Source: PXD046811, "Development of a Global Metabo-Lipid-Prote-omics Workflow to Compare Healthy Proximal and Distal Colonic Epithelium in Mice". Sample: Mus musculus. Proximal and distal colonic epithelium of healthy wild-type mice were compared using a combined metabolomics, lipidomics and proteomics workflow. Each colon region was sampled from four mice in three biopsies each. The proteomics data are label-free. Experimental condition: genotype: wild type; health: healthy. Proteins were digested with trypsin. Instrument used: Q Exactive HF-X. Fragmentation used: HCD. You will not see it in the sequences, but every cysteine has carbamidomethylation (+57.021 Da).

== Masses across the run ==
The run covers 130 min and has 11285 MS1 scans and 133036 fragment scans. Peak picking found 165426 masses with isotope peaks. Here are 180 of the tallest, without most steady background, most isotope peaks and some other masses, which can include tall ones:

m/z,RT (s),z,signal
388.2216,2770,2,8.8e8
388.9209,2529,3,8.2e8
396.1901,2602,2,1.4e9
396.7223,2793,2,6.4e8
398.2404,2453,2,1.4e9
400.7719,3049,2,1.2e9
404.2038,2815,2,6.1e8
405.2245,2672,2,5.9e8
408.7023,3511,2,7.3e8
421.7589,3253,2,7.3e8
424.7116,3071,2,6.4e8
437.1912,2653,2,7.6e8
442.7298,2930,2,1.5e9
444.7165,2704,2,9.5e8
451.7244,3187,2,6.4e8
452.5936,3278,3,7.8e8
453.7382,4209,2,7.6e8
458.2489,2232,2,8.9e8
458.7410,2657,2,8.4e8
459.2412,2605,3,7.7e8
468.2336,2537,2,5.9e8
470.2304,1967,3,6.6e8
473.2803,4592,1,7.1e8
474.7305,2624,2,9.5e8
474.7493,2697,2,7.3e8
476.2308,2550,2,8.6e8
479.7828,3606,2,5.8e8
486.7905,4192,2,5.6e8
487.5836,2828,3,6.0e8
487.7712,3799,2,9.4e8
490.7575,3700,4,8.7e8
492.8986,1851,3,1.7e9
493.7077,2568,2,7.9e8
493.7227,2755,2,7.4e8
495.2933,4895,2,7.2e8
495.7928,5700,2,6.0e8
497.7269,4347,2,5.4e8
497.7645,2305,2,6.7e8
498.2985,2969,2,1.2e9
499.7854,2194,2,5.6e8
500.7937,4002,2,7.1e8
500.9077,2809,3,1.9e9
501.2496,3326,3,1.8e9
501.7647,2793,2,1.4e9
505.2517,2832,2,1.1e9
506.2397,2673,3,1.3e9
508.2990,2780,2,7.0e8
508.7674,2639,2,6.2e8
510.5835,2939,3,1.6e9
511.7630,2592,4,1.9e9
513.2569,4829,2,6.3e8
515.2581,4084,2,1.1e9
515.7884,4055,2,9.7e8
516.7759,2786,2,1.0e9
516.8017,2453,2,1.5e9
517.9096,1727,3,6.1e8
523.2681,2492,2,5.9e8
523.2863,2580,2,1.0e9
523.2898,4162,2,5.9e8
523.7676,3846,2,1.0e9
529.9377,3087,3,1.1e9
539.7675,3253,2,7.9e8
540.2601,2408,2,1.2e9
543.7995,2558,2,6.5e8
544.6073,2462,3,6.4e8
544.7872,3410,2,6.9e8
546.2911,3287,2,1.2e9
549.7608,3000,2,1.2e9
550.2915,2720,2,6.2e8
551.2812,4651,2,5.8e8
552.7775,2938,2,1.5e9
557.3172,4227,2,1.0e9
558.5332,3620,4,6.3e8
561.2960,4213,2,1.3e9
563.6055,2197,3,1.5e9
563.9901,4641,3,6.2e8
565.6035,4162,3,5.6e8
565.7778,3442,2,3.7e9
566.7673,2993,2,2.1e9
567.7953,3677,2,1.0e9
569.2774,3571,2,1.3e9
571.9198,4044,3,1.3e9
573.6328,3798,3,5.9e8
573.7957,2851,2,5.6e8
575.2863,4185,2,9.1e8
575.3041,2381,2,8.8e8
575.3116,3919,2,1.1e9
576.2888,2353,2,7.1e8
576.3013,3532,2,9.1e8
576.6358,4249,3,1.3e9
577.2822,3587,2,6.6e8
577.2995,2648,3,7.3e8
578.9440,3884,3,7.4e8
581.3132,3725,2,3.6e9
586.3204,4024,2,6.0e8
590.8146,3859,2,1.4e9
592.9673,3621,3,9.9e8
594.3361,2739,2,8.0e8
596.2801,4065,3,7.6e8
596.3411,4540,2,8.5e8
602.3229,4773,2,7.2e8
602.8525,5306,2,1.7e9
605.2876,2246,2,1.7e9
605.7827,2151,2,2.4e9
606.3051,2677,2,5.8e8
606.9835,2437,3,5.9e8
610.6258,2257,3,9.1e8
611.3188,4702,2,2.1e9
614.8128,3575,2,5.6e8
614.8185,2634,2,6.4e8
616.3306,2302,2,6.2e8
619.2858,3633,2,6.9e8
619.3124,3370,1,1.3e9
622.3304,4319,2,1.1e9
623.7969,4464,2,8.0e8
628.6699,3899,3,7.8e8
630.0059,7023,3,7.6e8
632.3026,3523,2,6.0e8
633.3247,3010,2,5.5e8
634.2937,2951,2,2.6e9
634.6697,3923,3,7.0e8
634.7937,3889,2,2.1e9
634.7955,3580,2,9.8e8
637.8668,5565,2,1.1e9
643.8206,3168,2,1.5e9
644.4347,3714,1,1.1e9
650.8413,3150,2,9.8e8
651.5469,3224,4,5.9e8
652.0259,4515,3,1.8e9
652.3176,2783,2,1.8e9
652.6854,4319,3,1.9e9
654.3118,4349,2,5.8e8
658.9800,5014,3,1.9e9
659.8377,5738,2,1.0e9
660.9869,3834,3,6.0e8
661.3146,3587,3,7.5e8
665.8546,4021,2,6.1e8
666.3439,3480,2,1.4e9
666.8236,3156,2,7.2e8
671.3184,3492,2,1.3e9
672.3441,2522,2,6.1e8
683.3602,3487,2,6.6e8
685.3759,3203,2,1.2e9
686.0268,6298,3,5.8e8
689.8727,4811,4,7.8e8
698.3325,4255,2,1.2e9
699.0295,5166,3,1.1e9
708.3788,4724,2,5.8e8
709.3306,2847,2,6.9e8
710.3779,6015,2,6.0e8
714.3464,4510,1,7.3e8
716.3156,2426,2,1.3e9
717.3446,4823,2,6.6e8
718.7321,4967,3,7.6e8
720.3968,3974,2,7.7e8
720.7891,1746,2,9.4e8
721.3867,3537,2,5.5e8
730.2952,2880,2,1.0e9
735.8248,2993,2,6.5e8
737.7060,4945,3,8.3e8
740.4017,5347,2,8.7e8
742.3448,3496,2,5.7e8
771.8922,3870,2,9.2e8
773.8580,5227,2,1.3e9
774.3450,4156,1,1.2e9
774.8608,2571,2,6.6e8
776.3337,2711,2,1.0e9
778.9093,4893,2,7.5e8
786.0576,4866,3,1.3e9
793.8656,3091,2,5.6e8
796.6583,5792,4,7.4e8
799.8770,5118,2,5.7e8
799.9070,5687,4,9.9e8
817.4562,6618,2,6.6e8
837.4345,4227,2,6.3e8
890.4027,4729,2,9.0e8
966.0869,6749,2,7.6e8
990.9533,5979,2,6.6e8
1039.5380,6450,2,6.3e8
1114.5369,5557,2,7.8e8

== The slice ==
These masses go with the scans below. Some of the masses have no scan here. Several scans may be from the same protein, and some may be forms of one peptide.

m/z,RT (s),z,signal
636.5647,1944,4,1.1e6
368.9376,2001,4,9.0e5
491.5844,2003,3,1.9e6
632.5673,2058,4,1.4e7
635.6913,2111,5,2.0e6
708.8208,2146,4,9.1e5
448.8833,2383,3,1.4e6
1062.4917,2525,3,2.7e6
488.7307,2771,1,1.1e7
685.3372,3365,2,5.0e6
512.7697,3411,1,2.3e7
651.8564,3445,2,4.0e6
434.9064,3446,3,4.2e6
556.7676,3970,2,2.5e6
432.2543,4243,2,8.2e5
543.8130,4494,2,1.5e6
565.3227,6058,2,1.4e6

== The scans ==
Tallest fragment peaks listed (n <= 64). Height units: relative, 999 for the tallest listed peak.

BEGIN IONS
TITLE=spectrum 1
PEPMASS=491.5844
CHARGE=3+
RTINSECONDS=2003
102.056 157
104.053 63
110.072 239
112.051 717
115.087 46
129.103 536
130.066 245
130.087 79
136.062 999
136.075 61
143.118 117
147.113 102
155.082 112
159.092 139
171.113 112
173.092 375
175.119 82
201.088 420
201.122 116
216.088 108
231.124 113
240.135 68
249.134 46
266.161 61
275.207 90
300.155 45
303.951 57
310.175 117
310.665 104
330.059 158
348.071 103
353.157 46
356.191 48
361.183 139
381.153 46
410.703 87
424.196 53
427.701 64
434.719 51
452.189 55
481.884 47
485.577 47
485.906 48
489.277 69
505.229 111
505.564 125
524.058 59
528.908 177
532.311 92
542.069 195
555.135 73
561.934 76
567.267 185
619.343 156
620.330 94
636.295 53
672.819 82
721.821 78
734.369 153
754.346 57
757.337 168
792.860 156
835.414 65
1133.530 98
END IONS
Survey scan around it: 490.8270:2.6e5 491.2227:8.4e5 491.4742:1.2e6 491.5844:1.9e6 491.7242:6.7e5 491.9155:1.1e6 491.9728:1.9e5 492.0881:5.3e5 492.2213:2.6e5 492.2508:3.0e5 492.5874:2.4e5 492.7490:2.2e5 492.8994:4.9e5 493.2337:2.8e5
Peak labels: 147.11 [y1+ +K]; 275.21 [y2+ +K]; 532.31 [y5+ +GAE]; 619.34 [y6+ +S]; 310.18 [y6++]; 734.37 [y7+ +D]; 835.41 [y8+ +T]; 672.82 [y11++ +HWW]; 266.16 [b2+ +KH]; 427.70 [b6++]; 129.10 [y1-H2O+]; 130.09 [y1-NH3+]; 249.13 [b2-NH3+]; 361.18 [b5-H2O++]; 485.58 [p-H2O+++]; 485.91 [p-NH3+++]; 102.06 [immonium E]; 110.07 [immonium H]; 159.09 [immonium W]
Candidates, best first: {"KHWWTDSGAEKK": "90%"}
From: Collagen alpha-1(III) chain (Col3a1, P08121)

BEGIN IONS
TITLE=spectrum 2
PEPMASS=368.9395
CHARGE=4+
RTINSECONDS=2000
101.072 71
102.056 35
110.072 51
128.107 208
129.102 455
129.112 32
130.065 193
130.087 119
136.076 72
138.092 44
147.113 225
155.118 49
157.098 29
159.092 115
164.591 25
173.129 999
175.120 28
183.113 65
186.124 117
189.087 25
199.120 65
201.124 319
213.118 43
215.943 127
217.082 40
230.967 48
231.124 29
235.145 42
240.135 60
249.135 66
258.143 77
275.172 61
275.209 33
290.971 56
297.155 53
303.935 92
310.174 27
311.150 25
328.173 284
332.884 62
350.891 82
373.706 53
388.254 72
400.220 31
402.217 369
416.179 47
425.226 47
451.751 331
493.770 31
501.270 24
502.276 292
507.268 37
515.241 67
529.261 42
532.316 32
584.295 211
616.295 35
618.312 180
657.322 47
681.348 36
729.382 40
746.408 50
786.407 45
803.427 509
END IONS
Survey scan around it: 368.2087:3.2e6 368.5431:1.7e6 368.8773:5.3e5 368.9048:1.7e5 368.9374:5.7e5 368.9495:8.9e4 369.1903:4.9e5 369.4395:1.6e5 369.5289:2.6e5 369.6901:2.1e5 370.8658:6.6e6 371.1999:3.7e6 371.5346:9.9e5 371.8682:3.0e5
Same neutral mass as scan 1, in a different charge state and at about the same time. Recurring here: scan 1's y1+, y2+, y5+ and y6++.
Peak labels: 147.11 [y1+ +K]; 275.21 [y2+ +K]; 532.32 [y5+ +GAE]; 310.17 [y6++ +S]; 129.10 [y1-H2O+]; 130.09 [y1-NH3+]; 258.14 [y5-NH3++]; 249.14 [b2-NH3+]; 311.15 [b4-NH3++]; 102.06 [immonium E]; 110.07 [immonium H]; 159.09 [immonium W]
Candidates, best first: {"KHWWTDSGAEKK": "65%", "anything else": "35%"}
From: Collagen alpha-1(III) chain (Col3a1, P08121), if the peptide is right
Looks chimeric with: VTVGKDDIQK (3+), giving 201.12 [b2+]; 275.17 [y2+]; 388.25 [y3+]; 618.31 [y5+]; 746.41 [y6+]; 803.43 [y7+]

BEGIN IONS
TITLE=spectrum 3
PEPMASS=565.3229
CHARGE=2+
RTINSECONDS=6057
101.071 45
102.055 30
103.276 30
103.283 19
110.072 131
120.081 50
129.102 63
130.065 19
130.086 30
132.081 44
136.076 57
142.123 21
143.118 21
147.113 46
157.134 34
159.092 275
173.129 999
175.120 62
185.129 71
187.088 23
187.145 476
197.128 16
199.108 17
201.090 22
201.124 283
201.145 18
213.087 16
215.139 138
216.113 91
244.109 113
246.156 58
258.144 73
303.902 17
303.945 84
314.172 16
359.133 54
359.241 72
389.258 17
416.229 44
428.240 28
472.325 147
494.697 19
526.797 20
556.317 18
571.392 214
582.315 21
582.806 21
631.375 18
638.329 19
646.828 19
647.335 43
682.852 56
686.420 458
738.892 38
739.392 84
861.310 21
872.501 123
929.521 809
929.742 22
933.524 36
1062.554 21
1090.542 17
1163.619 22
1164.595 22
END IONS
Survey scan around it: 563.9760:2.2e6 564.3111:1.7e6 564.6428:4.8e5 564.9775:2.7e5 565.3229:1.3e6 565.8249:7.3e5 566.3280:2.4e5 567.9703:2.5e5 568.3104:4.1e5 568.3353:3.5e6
Peak labels: 175.12 [y1+ +R]; 246.16 [y2+ +A]; 359.24 [y3+ +L]; 472.33 [y4+ +L]; 571.39 [y5+ +V]; 686.42 [y6+ +D]; 872.50 [y7+ +W]; 929.52 [y8+ +G]; 201.12 [b2+ +SL]; 258.14 [b3+ +G]; 428.24 [y7-NH3++]; 173.13 [a2+]; 556.32 [p-H2O++]; 157.13 [internal-LA-CO]; 185.13 [internal-LA]; 216.11 [internal-GW-CO]; 244.11 [internal-GW]; 359.13 [internal-GWD]; 159.09 [immonium W]
Candidates, best first: {"SLGWDVLLAR": "99%"}
From: Serine/threonine-protein kinase N1 (Pkn1, P70268)

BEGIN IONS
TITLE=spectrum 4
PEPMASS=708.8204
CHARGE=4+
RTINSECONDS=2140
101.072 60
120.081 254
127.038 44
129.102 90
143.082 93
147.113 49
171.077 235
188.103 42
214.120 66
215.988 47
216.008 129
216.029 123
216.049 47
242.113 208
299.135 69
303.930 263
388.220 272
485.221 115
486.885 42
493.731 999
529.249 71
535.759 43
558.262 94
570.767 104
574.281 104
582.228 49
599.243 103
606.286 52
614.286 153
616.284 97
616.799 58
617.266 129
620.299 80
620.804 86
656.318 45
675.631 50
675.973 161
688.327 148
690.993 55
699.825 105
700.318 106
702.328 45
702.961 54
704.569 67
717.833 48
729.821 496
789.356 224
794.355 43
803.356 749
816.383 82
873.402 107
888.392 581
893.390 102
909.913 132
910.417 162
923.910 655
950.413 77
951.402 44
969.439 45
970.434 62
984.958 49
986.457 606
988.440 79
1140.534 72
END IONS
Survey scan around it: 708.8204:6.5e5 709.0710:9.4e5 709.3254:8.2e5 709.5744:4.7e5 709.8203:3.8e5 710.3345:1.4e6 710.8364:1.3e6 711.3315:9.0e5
Peak labels: 147.11 [y1+ +K]; 388.22 [y4+ +P[Oxidation]GA]; 574.28 [y6+ +GE]; 688.33 [y7+ +N]; 816.38 [y8+ +Q]; 873.40 [y9+ +G]; 986.46 [y10+ +P[Oxidation]]; 493.73 [y10++]; 529.25 [y11++ +A]; 614.29 [y13++ +P[Oxidation]G]; 970.43 [y21++]; 893.39 [b9+]; 950.41 [b10+ +G]; 617.27 [b13++ +P[Oxidation]P[Oxidation]G]; 729.82 [b16++ +PAG]; 486.89 [b16+++]; 803.36 [b17++ +F]; 888.39 [b19++ +P[Oxidation]G]; 923.91 [b20++ +A]; 616.28 [b20+++]; 129.10 [y1-H2O+]; 969.44 [y10-NH3+]; 485.22 [y10-NH3++]; 794.36 [b17-H2O++]; 704.57 [p-NH3++++]; 143.08 [internal-GP[Oxidation]-CO]; 171.08 [internal-GP[Oxidation]]; 242.11 [internal-P[Oxidation]GA]; 299.14 [internal-P[Oxidation]GQ]; 599.24 [internal-P[Oxidation]GQNGE]; 101.07 [immonium Q]; 120.08 [immonium F]
Candidates, best first: {"GGP[Oxidation]GERGEHGP[Oxidation]P[Oxidation]GPAGFP[Oxidation]GAP[Oxidation]GQNGEP[Oxidation]GAK": "40%", "anything else": "60%"}
From: Collagen alpha-1(III) chain (Col3a1, P08121), if the peptide is right

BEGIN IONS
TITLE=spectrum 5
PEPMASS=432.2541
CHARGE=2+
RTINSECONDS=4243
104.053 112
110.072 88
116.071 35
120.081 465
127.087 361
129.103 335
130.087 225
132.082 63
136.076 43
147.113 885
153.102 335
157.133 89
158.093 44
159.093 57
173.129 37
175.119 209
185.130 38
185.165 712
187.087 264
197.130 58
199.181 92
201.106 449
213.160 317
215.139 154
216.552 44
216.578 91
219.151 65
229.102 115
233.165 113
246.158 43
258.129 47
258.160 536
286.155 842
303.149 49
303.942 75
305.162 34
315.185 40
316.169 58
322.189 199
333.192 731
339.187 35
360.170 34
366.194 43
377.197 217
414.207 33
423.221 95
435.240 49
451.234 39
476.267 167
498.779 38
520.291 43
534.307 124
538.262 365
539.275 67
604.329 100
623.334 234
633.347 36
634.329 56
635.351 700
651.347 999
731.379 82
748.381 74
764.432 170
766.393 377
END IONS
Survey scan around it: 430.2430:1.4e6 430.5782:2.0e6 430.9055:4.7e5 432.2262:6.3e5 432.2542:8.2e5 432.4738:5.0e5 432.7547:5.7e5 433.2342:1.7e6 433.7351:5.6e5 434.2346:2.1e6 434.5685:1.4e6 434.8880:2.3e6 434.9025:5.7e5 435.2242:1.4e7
Peak labels: 175.12 [y1+ +R]; 322.19 [y2+ +F]; 451.23 [y3+ +E]; 538.26 [y4+ +S]; 651.35 [y5+ +L]; 764.43 [y6+ +L]; 213.16 [b2+ +VL]; 158.09 [y1-NH3+]; 305.16 [y2-NH3+]; 185.17 [a2+]; 120.08 [immonium F]
Candidates, best first: {"VLLSEFR": "95%"}
From: Serine/threonine-protein kinase N1 (Pkn1, P70268)

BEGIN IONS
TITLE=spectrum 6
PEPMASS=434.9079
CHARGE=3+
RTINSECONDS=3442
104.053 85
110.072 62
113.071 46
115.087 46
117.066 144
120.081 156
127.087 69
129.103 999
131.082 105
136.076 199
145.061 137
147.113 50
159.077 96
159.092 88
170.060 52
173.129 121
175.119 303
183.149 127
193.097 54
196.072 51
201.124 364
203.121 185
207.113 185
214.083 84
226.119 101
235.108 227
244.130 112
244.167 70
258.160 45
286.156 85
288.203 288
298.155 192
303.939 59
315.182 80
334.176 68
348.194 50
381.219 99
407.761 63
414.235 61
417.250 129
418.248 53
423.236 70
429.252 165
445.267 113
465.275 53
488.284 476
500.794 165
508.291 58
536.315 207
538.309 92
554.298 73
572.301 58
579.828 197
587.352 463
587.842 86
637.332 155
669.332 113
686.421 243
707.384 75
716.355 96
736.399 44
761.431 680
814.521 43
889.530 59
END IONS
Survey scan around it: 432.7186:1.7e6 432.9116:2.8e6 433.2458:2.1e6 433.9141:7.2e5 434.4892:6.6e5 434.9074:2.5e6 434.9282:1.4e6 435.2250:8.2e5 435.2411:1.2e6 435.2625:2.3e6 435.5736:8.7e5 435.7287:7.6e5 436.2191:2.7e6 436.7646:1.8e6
Peak labels: 175.12 [y1+ +R]; 288.20 [y2+ +I]; 417.25 [y3+ +E]; 488.28 [y4+ +A]; 587.35 [y5+ +V]; 686.42 [y6+ +V]; 814.52 [y7+ +K]; 407.76 [y7++]; 465.28 [y8++ +D]; 500.79 [y9++ +A]; 536.32 [y10++ +A]; 579.83 [y11++ +S]; 145.06 [b2+ +GS]; 716.36 [b8+]; 214.08 [b3-H2O+]; 117.07 [a2+]; 414.24 [internal-ADKV]
Candidates, best first: {"GSSAADKVVAEIR": "99%"}
From: Peroxisomal multifunctional enzyme type 2 (Hsd17b4, P51660)

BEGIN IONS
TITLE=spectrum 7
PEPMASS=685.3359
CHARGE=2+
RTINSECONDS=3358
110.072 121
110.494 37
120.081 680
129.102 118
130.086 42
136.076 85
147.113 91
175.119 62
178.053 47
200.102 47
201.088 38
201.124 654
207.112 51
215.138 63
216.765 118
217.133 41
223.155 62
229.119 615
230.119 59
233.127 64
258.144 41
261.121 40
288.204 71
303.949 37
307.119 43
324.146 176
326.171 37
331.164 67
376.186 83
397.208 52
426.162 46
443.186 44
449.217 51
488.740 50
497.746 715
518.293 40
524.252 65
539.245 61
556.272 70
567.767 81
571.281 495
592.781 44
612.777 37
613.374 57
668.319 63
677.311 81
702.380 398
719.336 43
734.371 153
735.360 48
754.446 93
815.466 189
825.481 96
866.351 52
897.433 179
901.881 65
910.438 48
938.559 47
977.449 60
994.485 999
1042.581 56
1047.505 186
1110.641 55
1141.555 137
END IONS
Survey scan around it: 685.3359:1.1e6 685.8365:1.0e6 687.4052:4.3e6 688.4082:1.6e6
Peak labels: 147.11 [y1+ +K]; 518.29 [y4+ +NKE]; 734.37 [y6+ +SE]; 897.43 [y7+ +Y]; 449.22 [y7++]; 994.49 [y8+ +P]; 497.75 [y8++]; 1141.56 [y9+ +F]; 571.28 [y9++]; 229.12 [b2+ +DI]; 376.19 [b3+ +F]; 129.10 [y1-H2O+]; 130.09 [y1-NH3+]; 258.14 [y2-H2O+]; 977.45 [y8-NH3+]; 488.74 [y8-H2O++]; 539.25 [b9-NH3++]; 201.12 [a2+]; 233.13 [internal-PY-CO]; 261.12 [internal-PY]; 719.34 [internal-PYSENK]; 120.08 [immonium F]; 136.08 [immonium Y]
Candidates, best first: {"DIFPYSENKEK": "99%"}
From: PC4 and SFRS1-interacting protein (Psip1, Q99JF8)

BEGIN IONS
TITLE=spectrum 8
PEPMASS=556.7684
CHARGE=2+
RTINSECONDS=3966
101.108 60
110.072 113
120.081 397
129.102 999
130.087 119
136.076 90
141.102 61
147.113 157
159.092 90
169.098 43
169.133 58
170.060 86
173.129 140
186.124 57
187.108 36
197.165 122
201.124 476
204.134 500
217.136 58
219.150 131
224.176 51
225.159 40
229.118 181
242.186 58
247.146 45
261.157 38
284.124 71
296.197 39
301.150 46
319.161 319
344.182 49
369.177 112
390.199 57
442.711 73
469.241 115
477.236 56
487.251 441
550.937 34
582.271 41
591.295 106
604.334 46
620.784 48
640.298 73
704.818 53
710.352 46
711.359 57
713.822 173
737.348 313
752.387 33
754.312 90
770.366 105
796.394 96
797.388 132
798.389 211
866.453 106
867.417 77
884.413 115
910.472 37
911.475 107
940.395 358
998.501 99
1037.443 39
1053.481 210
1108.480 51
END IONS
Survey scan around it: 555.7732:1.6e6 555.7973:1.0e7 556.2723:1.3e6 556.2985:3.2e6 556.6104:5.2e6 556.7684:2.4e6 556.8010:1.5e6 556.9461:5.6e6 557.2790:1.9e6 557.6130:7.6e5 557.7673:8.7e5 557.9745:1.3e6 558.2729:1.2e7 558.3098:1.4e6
Compared with scan 7, the neutral mass is about 257.13 Da lighter. Shared peaks include that scan's b2+ and y1+. Shifted by that mass, divided by the ion's charge: that scan's y4+ to 261.16 (y2+ here), y7+ to 640.30 (y5+ here), y8+ to 737.35 (y6+ here), y8++ to 369.18 (y6++ here), y9+ to 884.41 (y7+ here).
Peak labels: 147.11 [y1+ +K]; 261.16 [y2+ +N]; 390.20 [y3+ +E]; 640.30 [y5+ +YS]; 737.35 [y6+ +P]; 369.18 [y6++]; 884.41 [y7+ +F]; 442.71 [y7++]; 229.12 [b2+ +DI]; 129.10 [y1-H2O+]; 130.09 [y1-NH3+]; 201.12 [a2+]; 101.11 [immonium K]; 120.08 [immonium F]; 136.08 [immonium Y]
Candidates, best first: {"DIFPYSENK": "99%"}
From: PC4 and SFRS1-interacting protein (Psip1, Q99JF8)

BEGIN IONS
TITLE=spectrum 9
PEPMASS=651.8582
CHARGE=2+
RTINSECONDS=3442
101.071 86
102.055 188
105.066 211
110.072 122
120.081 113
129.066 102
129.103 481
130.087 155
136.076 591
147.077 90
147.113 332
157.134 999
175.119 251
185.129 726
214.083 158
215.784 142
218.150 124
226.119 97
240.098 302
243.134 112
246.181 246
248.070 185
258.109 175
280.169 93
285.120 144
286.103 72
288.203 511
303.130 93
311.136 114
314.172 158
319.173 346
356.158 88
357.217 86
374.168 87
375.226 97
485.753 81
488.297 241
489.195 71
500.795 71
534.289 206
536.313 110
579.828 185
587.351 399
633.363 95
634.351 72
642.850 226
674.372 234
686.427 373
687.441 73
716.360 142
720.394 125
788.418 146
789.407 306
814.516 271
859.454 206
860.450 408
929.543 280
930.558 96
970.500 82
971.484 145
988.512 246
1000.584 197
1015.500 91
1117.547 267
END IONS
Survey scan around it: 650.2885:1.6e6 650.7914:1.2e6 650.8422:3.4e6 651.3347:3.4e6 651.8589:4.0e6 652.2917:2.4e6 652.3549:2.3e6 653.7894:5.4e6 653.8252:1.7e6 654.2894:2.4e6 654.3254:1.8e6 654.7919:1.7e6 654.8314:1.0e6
The same neutral mass as scan 6, at another charge and at about the same time. The peaks in common include that scan's y1+, y2+, y5+, y6+, y7+, y9++, y10++ and y11++.
Peak labels: 175.12 [y1+ +R]; 288.20 [y2+ +I]; 587.35 [y5+ +VAE]; 686.43 [y6+ +V]; 814.52 [y7+ +K]; 929.54 [y8+ +D]; 1000.58 [y9+ +A]; 500.80 [y9++]; 536.31 [y10++ +A]; 579.83 [y11++ +S]; 303.13 [b4+]; 374.17 [b5+ +A]; 489.20 [b6+ +D]; 716.36 [b8+ +KV]; 1015.50 [b11+ +VAE]; 214.08 [b3-H2O+]; 285.12 [b4-H2O+]; 356.16 [b5-H2O+]; 642.85 [p-H2O++]; 258.11 [internal-AAD]; 102.06 [immonium E]
Candidates, best first: {"GSSAADKVVAEIR": "99%"}
From: Peroxisomal multifunctional enzyme type 2 (Hsd17b4, P51660)
Looks chimeric with: ALEQANGELEVK (2+), giving 147.11 [y1+]; 185.13 [b2+]; 246.18 [y2+]; 314.17 [b3+]; 375.23 [y3+]; 674.37 [y6+]; 788.42 [y7+]; 859.45 [y8+]

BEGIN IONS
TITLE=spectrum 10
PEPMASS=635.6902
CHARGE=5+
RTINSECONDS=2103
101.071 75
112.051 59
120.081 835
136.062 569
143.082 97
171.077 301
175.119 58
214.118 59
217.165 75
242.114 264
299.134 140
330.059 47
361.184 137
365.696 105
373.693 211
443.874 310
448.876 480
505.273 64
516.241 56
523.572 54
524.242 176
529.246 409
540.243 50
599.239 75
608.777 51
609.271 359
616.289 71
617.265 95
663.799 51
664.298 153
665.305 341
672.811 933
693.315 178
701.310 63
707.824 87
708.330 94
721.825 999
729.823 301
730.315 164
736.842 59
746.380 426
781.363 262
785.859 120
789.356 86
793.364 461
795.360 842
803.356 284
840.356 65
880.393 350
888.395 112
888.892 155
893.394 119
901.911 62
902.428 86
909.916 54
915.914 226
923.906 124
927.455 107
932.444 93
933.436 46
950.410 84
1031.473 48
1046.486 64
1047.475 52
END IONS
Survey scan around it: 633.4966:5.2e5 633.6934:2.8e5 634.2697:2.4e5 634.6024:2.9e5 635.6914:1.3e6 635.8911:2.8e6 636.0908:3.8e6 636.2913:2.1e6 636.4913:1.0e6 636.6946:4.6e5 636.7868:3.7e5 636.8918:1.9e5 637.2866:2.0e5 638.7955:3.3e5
Peak labels: -
Candidates, best first: unassigned

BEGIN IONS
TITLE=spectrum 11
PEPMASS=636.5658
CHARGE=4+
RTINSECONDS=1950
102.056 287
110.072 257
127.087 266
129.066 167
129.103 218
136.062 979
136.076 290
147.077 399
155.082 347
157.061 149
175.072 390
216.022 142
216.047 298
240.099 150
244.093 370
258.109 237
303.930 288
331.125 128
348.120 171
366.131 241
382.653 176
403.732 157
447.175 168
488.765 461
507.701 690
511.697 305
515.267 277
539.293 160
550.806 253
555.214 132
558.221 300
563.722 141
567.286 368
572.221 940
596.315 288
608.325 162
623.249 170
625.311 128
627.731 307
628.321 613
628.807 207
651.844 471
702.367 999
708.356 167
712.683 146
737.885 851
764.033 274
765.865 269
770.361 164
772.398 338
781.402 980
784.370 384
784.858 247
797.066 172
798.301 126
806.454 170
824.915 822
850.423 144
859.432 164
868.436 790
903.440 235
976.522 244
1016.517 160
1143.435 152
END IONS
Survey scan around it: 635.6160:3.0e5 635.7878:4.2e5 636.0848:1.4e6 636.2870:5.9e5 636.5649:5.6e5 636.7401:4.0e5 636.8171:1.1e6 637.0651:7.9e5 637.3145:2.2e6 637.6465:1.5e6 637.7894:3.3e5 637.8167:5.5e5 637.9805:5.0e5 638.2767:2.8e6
Peak labels: 539.29 [y5+]; 596.32 [y6+ +G]; 806.45 [y8+ +PI]; 403.73 [y8++]; 976.52 [y10+ +P[Oxidation]G]; 488.77 [y10++]; 708.36 [y15++]; 765.87 [y16++ +D]; 712.68 [y22+++]; 764.03 [y24+++ +GP]; 797.07 [y25+++ +V]; 155.08 [b2+ +GP]; 784.37 [b17++]; 127.09 [a2+]; 110.07 [immonium H]
Candidates, best first: {"GPVGPHGP[Oxidation]P[Oxidation]GKDGTSGHP[Oxidation]GPIGPP[Oxidation]GPR": "30%", "anything else": "70%"}
From: Collagen alpha-1(III) chain (Col3a1, P08121), if the peptide is right

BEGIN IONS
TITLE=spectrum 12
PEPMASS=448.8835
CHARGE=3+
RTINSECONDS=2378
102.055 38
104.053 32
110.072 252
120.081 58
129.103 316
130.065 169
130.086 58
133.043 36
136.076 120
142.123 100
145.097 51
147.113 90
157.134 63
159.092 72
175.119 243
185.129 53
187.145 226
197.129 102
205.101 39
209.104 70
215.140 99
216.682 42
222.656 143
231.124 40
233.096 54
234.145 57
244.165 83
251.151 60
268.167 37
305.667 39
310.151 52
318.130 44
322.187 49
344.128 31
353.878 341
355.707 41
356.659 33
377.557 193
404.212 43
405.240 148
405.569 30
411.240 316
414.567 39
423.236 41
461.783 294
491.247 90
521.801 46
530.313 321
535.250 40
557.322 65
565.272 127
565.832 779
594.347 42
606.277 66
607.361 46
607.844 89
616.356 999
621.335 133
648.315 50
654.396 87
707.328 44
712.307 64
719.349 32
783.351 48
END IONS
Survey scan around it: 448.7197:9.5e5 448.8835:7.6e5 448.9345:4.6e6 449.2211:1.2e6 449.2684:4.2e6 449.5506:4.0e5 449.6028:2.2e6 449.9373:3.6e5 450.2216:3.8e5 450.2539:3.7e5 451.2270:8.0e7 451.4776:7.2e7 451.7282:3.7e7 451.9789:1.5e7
Compared with scan 1, the neutral mass is about 128.10 Da lighter. Recurring here: scan 1's y1+. Moved by the same mass: that scan's y5+ to 404.21 (y4+ here), y6+ to 491.25 (y5+ here), y7+ to 606.28 (y6+ here), y8+ to 707.33 (y7+ here).
Peak labels: 147.11 [y1+ +K]; 404.21 [y4+ +GAE]; 491.25 [y5+ +S]; 606.28 [y6+ +D]; 707.33 [y7+ +T]; 535.25 [b9++]; 129.10 [y1-H2O+]; 130.09 [y1-NH3+]; 130.07 [y2-NH3++]; 102.06 [immonium E]; 110.07 [immonium H]; 159.09 [immonium W]
Candidates, best first: {"KHWWTDSGAEK": "90%"}
From: Collagen alpha-1(III) chain (Col3a1, P08121)

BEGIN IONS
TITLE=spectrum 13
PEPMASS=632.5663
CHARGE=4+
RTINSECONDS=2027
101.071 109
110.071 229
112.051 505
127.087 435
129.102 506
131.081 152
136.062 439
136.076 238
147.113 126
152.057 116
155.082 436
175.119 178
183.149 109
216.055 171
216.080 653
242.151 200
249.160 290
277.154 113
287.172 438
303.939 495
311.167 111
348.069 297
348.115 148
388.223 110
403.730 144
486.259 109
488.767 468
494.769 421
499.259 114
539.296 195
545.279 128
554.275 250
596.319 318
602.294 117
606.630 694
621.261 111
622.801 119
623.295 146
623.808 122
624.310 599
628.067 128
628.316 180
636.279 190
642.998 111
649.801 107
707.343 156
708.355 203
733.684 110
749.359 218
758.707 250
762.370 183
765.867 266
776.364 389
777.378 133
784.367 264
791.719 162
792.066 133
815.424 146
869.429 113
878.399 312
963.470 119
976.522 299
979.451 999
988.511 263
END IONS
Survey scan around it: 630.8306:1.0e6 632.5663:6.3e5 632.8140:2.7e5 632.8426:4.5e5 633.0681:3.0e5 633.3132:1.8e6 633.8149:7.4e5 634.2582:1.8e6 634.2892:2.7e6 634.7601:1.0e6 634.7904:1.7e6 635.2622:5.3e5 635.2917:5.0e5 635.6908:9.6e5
Peak labels: 175.12 [y1+ +R]; 539.30 [y5+]; 596.32 [y6+ +G]; 403.73 [y8++ +PI]; 976.52 [y10+ +P[Oxidation]G]; 488.77 [y10++]; 708.36 [y15++]; 765.87 [y16++ +D]; 963.47 [y20++]; 707.34 [y22+++ +HG]; 758.71 [y24+++ +GP]; 791.72 [y25+++ +V]; 155.08 [b2+ +GP]; 311.17 [b4+ +VG]; 545.28 [b6+ +PH]; 602.29 [b7+ +G]; 869.43 [b10+ +PP[Oxidation]G]; 499.26 [b11++ +K]; 776.36 [b17++]; 733.68 [b24+++]; 127.09 [a2+]; 628.07 [p-H2O++++]; 628.32 [p-NH3++++]; 110.07 [immonium H]
Candidates, best first: {"GPVGPHGPP[Oxidation]GKDGTSGHP[Oxidation]GPIGP[Oxidation]PGPR": "35%", "GPVGPHGP[Oxidation]PGKDGTSGHP[Oxidation]GPIGPP[Oxidation]GPR": "35%", "anything else": "30%"}
From: Collagen alpha-1(III) chain (Col3a1, P08121), if the peptide is right

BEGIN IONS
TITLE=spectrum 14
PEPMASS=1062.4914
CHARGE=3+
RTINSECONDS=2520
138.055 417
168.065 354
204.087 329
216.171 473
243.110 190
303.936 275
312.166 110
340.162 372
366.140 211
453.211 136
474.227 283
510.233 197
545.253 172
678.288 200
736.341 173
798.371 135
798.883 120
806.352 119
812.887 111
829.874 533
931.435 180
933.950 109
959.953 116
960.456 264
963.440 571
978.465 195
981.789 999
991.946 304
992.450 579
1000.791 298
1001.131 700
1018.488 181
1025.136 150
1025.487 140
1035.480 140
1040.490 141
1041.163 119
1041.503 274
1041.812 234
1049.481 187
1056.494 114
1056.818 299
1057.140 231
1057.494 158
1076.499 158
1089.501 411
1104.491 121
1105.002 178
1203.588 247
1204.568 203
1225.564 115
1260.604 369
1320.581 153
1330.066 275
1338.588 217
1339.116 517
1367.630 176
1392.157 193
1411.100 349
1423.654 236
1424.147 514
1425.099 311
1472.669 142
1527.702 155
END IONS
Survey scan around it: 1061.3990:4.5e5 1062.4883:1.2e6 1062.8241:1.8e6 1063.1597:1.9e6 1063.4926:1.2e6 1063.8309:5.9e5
Peak labels: 474.23 [y4+]; 678.29 [y6+ +GM[Oxidation]]; 806.35 [y7+ +Q]; 1089.50 [y10+ +P[Oxidation]GL]; 545.25 [y10++]; 1320.58 [y13+ +SGS]; 829.87 [y17++]; 963.44 [y20++ +PP[Oxidation]G]; 991.95 [y21++ +G]; 1104.49 [y24++ +GPA]; 1225.56 [y27++ +GGK]; 1423.65 [y31++]; 1000.79 [y33+++ +GP]; 243.11 [b4+]; 340.16 [b5+ +P]; 453.21 [b6+ +P[Oxidation]]; 510.23 [b7+ +G]; 736.34 [b9+ +PE]; 978.47 [b12+ +GGK]; 1035.48 [b13+ +G]; 1203.59 [b15+ +PA]; 1260.60 [b16+ +G]; 1527.70 [b19+ +PP[Oxidation]G]; 812.89 [b20++ +P]; 931.44 [y20-CH4SO++]; 959.95 [y21-CH4SO++]; 960.46 [b12-H2O+]; 1040.49 [b26-NH3++]; 312.17 [a5+]; 1041.16 [p-CH4SO+++]; 1056.49 [p-H2O+++]; 1056.82 [p-NH3+++]; 992.45 [y21++ 13C]; 1001.13 [y33+++ 13C]; 1041.50 [p-CH4SO+++ 13C]; 1105.00 [y24++ 13C]; 1424.15 [y31++ 13C]
Candidates, best first: {"GGAGPP[Oxidation]GPEGGKGPAGPP[Oxidation]GPP[Oxidation]GASGSP[Oxidation]GLQGM[Oxidation]P[Oxidation]GER": "35%", "anything else": "65%"}
From: Collagen alpha-1(III) chain (Col3a1, P08121), if the peptide is right

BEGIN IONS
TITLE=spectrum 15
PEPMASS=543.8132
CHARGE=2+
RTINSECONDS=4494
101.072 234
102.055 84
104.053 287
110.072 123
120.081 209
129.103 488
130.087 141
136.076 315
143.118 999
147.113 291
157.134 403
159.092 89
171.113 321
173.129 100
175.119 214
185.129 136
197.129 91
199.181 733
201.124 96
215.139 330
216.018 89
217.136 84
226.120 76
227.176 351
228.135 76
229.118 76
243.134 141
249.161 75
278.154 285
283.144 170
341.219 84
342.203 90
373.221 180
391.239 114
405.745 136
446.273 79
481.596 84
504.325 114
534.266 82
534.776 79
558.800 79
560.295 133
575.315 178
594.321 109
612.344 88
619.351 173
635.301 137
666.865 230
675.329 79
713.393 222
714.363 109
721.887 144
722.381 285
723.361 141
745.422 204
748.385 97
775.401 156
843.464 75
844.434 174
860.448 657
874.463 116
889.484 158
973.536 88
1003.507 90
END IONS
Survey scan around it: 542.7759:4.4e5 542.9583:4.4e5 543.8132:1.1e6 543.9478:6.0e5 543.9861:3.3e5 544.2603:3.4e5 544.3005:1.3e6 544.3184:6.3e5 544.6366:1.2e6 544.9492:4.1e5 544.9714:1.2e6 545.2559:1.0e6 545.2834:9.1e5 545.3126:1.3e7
Peak labels: 175.12 [y1+ +R]; 446.27 [y4+ +VTA]; 575.32 [y5+ +E]; 745.42 [y7+ +GL]; 860.45 [y8+ +D]; 973.54 [y9+ +L]; 227.18 [b2+ +LL]; 342.20 [b3+ +D]; 199.18 [a2+]; 102.06 [immonium E]
Candidates, best first: {"LLDGLEVTAR": "99%"}
From: Striatin-interacting protein 1 (Strip1, Q8C079)
Looks chimeric with: AVQSLDKNGVDLLMK (3+), giving 147.11 [y1+]; 171.11 [b2+]; 278.15 [y2+]; 391.24 [y3+]; 504.33 [y4+]; 619.35 [y5+]; 889.48 [y8+]

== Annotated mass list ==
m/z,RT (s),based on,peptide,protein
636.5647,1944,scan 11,GPVGPHGP[Oxidation]P[Oxidation]GKDGTSGHP[Oxidation]GPIGPP[Oxidation]GPR (only a guess),"Col3a1, if the peptide is right"
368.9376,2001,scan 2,KHWWTDSGAEKK (uncertain),"Col3a1, if the peptide is right"
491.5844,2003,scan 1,KHWWTDSGAEKK,Col3a1
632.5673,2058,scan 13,GPVGPHGPP[Oxidation]GKDGTSGHP[Oxidation]GPIGP[Oxidation]PGPR (only a guess),"Col3a1, if the peptide is right"
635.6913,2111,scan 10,not assigned,-
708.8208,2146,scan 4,GGP[Oxidation]GERGEHGP[Oxidation]P[Oxidation]GPAGFP[Oxidation]GAP[Oxidation]GQNGEP[Oxidation]GAK (only a guess),"Col3a1, if the peptide is right"
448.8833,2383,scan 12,KHWWTDSGAEK,Col3a1
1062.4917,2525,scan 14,GGAGPP[Oxidation]GPEGGKGPAGPP[Oxidation]GPP[Oxidation]GASGSP[Oxidation]GLQGM[Oxidation]P[Oxidation]GER (only a guess),"Col3a1, if the peptide is right"
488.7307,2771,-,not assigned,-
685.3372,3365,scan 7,DIFPYSENKEK,Psip1
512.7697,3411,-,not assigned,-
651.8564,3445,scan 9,GSSAADKVVAEIR,Hsd17b4
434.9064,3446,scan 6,GSSAADKVVAEIR,Hsd17b4
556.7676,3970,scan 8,DIFPYSENK,Psip1
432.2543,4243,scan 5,VLLSEFR,Pkn1
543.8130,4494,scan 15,LLDGLEVTAR,Strip1
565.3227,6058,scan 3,SLGWDVLLAR,Pkn1

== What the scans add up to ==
- Scans 1 and 12: 2 peptides of Collagen alpha-1(III) chain (Col3a1, P08121). These scans cover residues 1311-1322 of its 1464 residues. Scans 2, 4, 11, 13 and 14 may belong here too.
- Scans 3 and 5: 2 peptides of Serine/threonine-protein kinase N1 (Pkn1, P70268). These scans cover residues 633-639 and 880-889 of its 946 residues.
- Scans 7 and 8: 2 peptides of PC4 and SFRS1-interacting protein (Psip1, Q99JF8). These scans cover residues 57-67 of its 528 residues.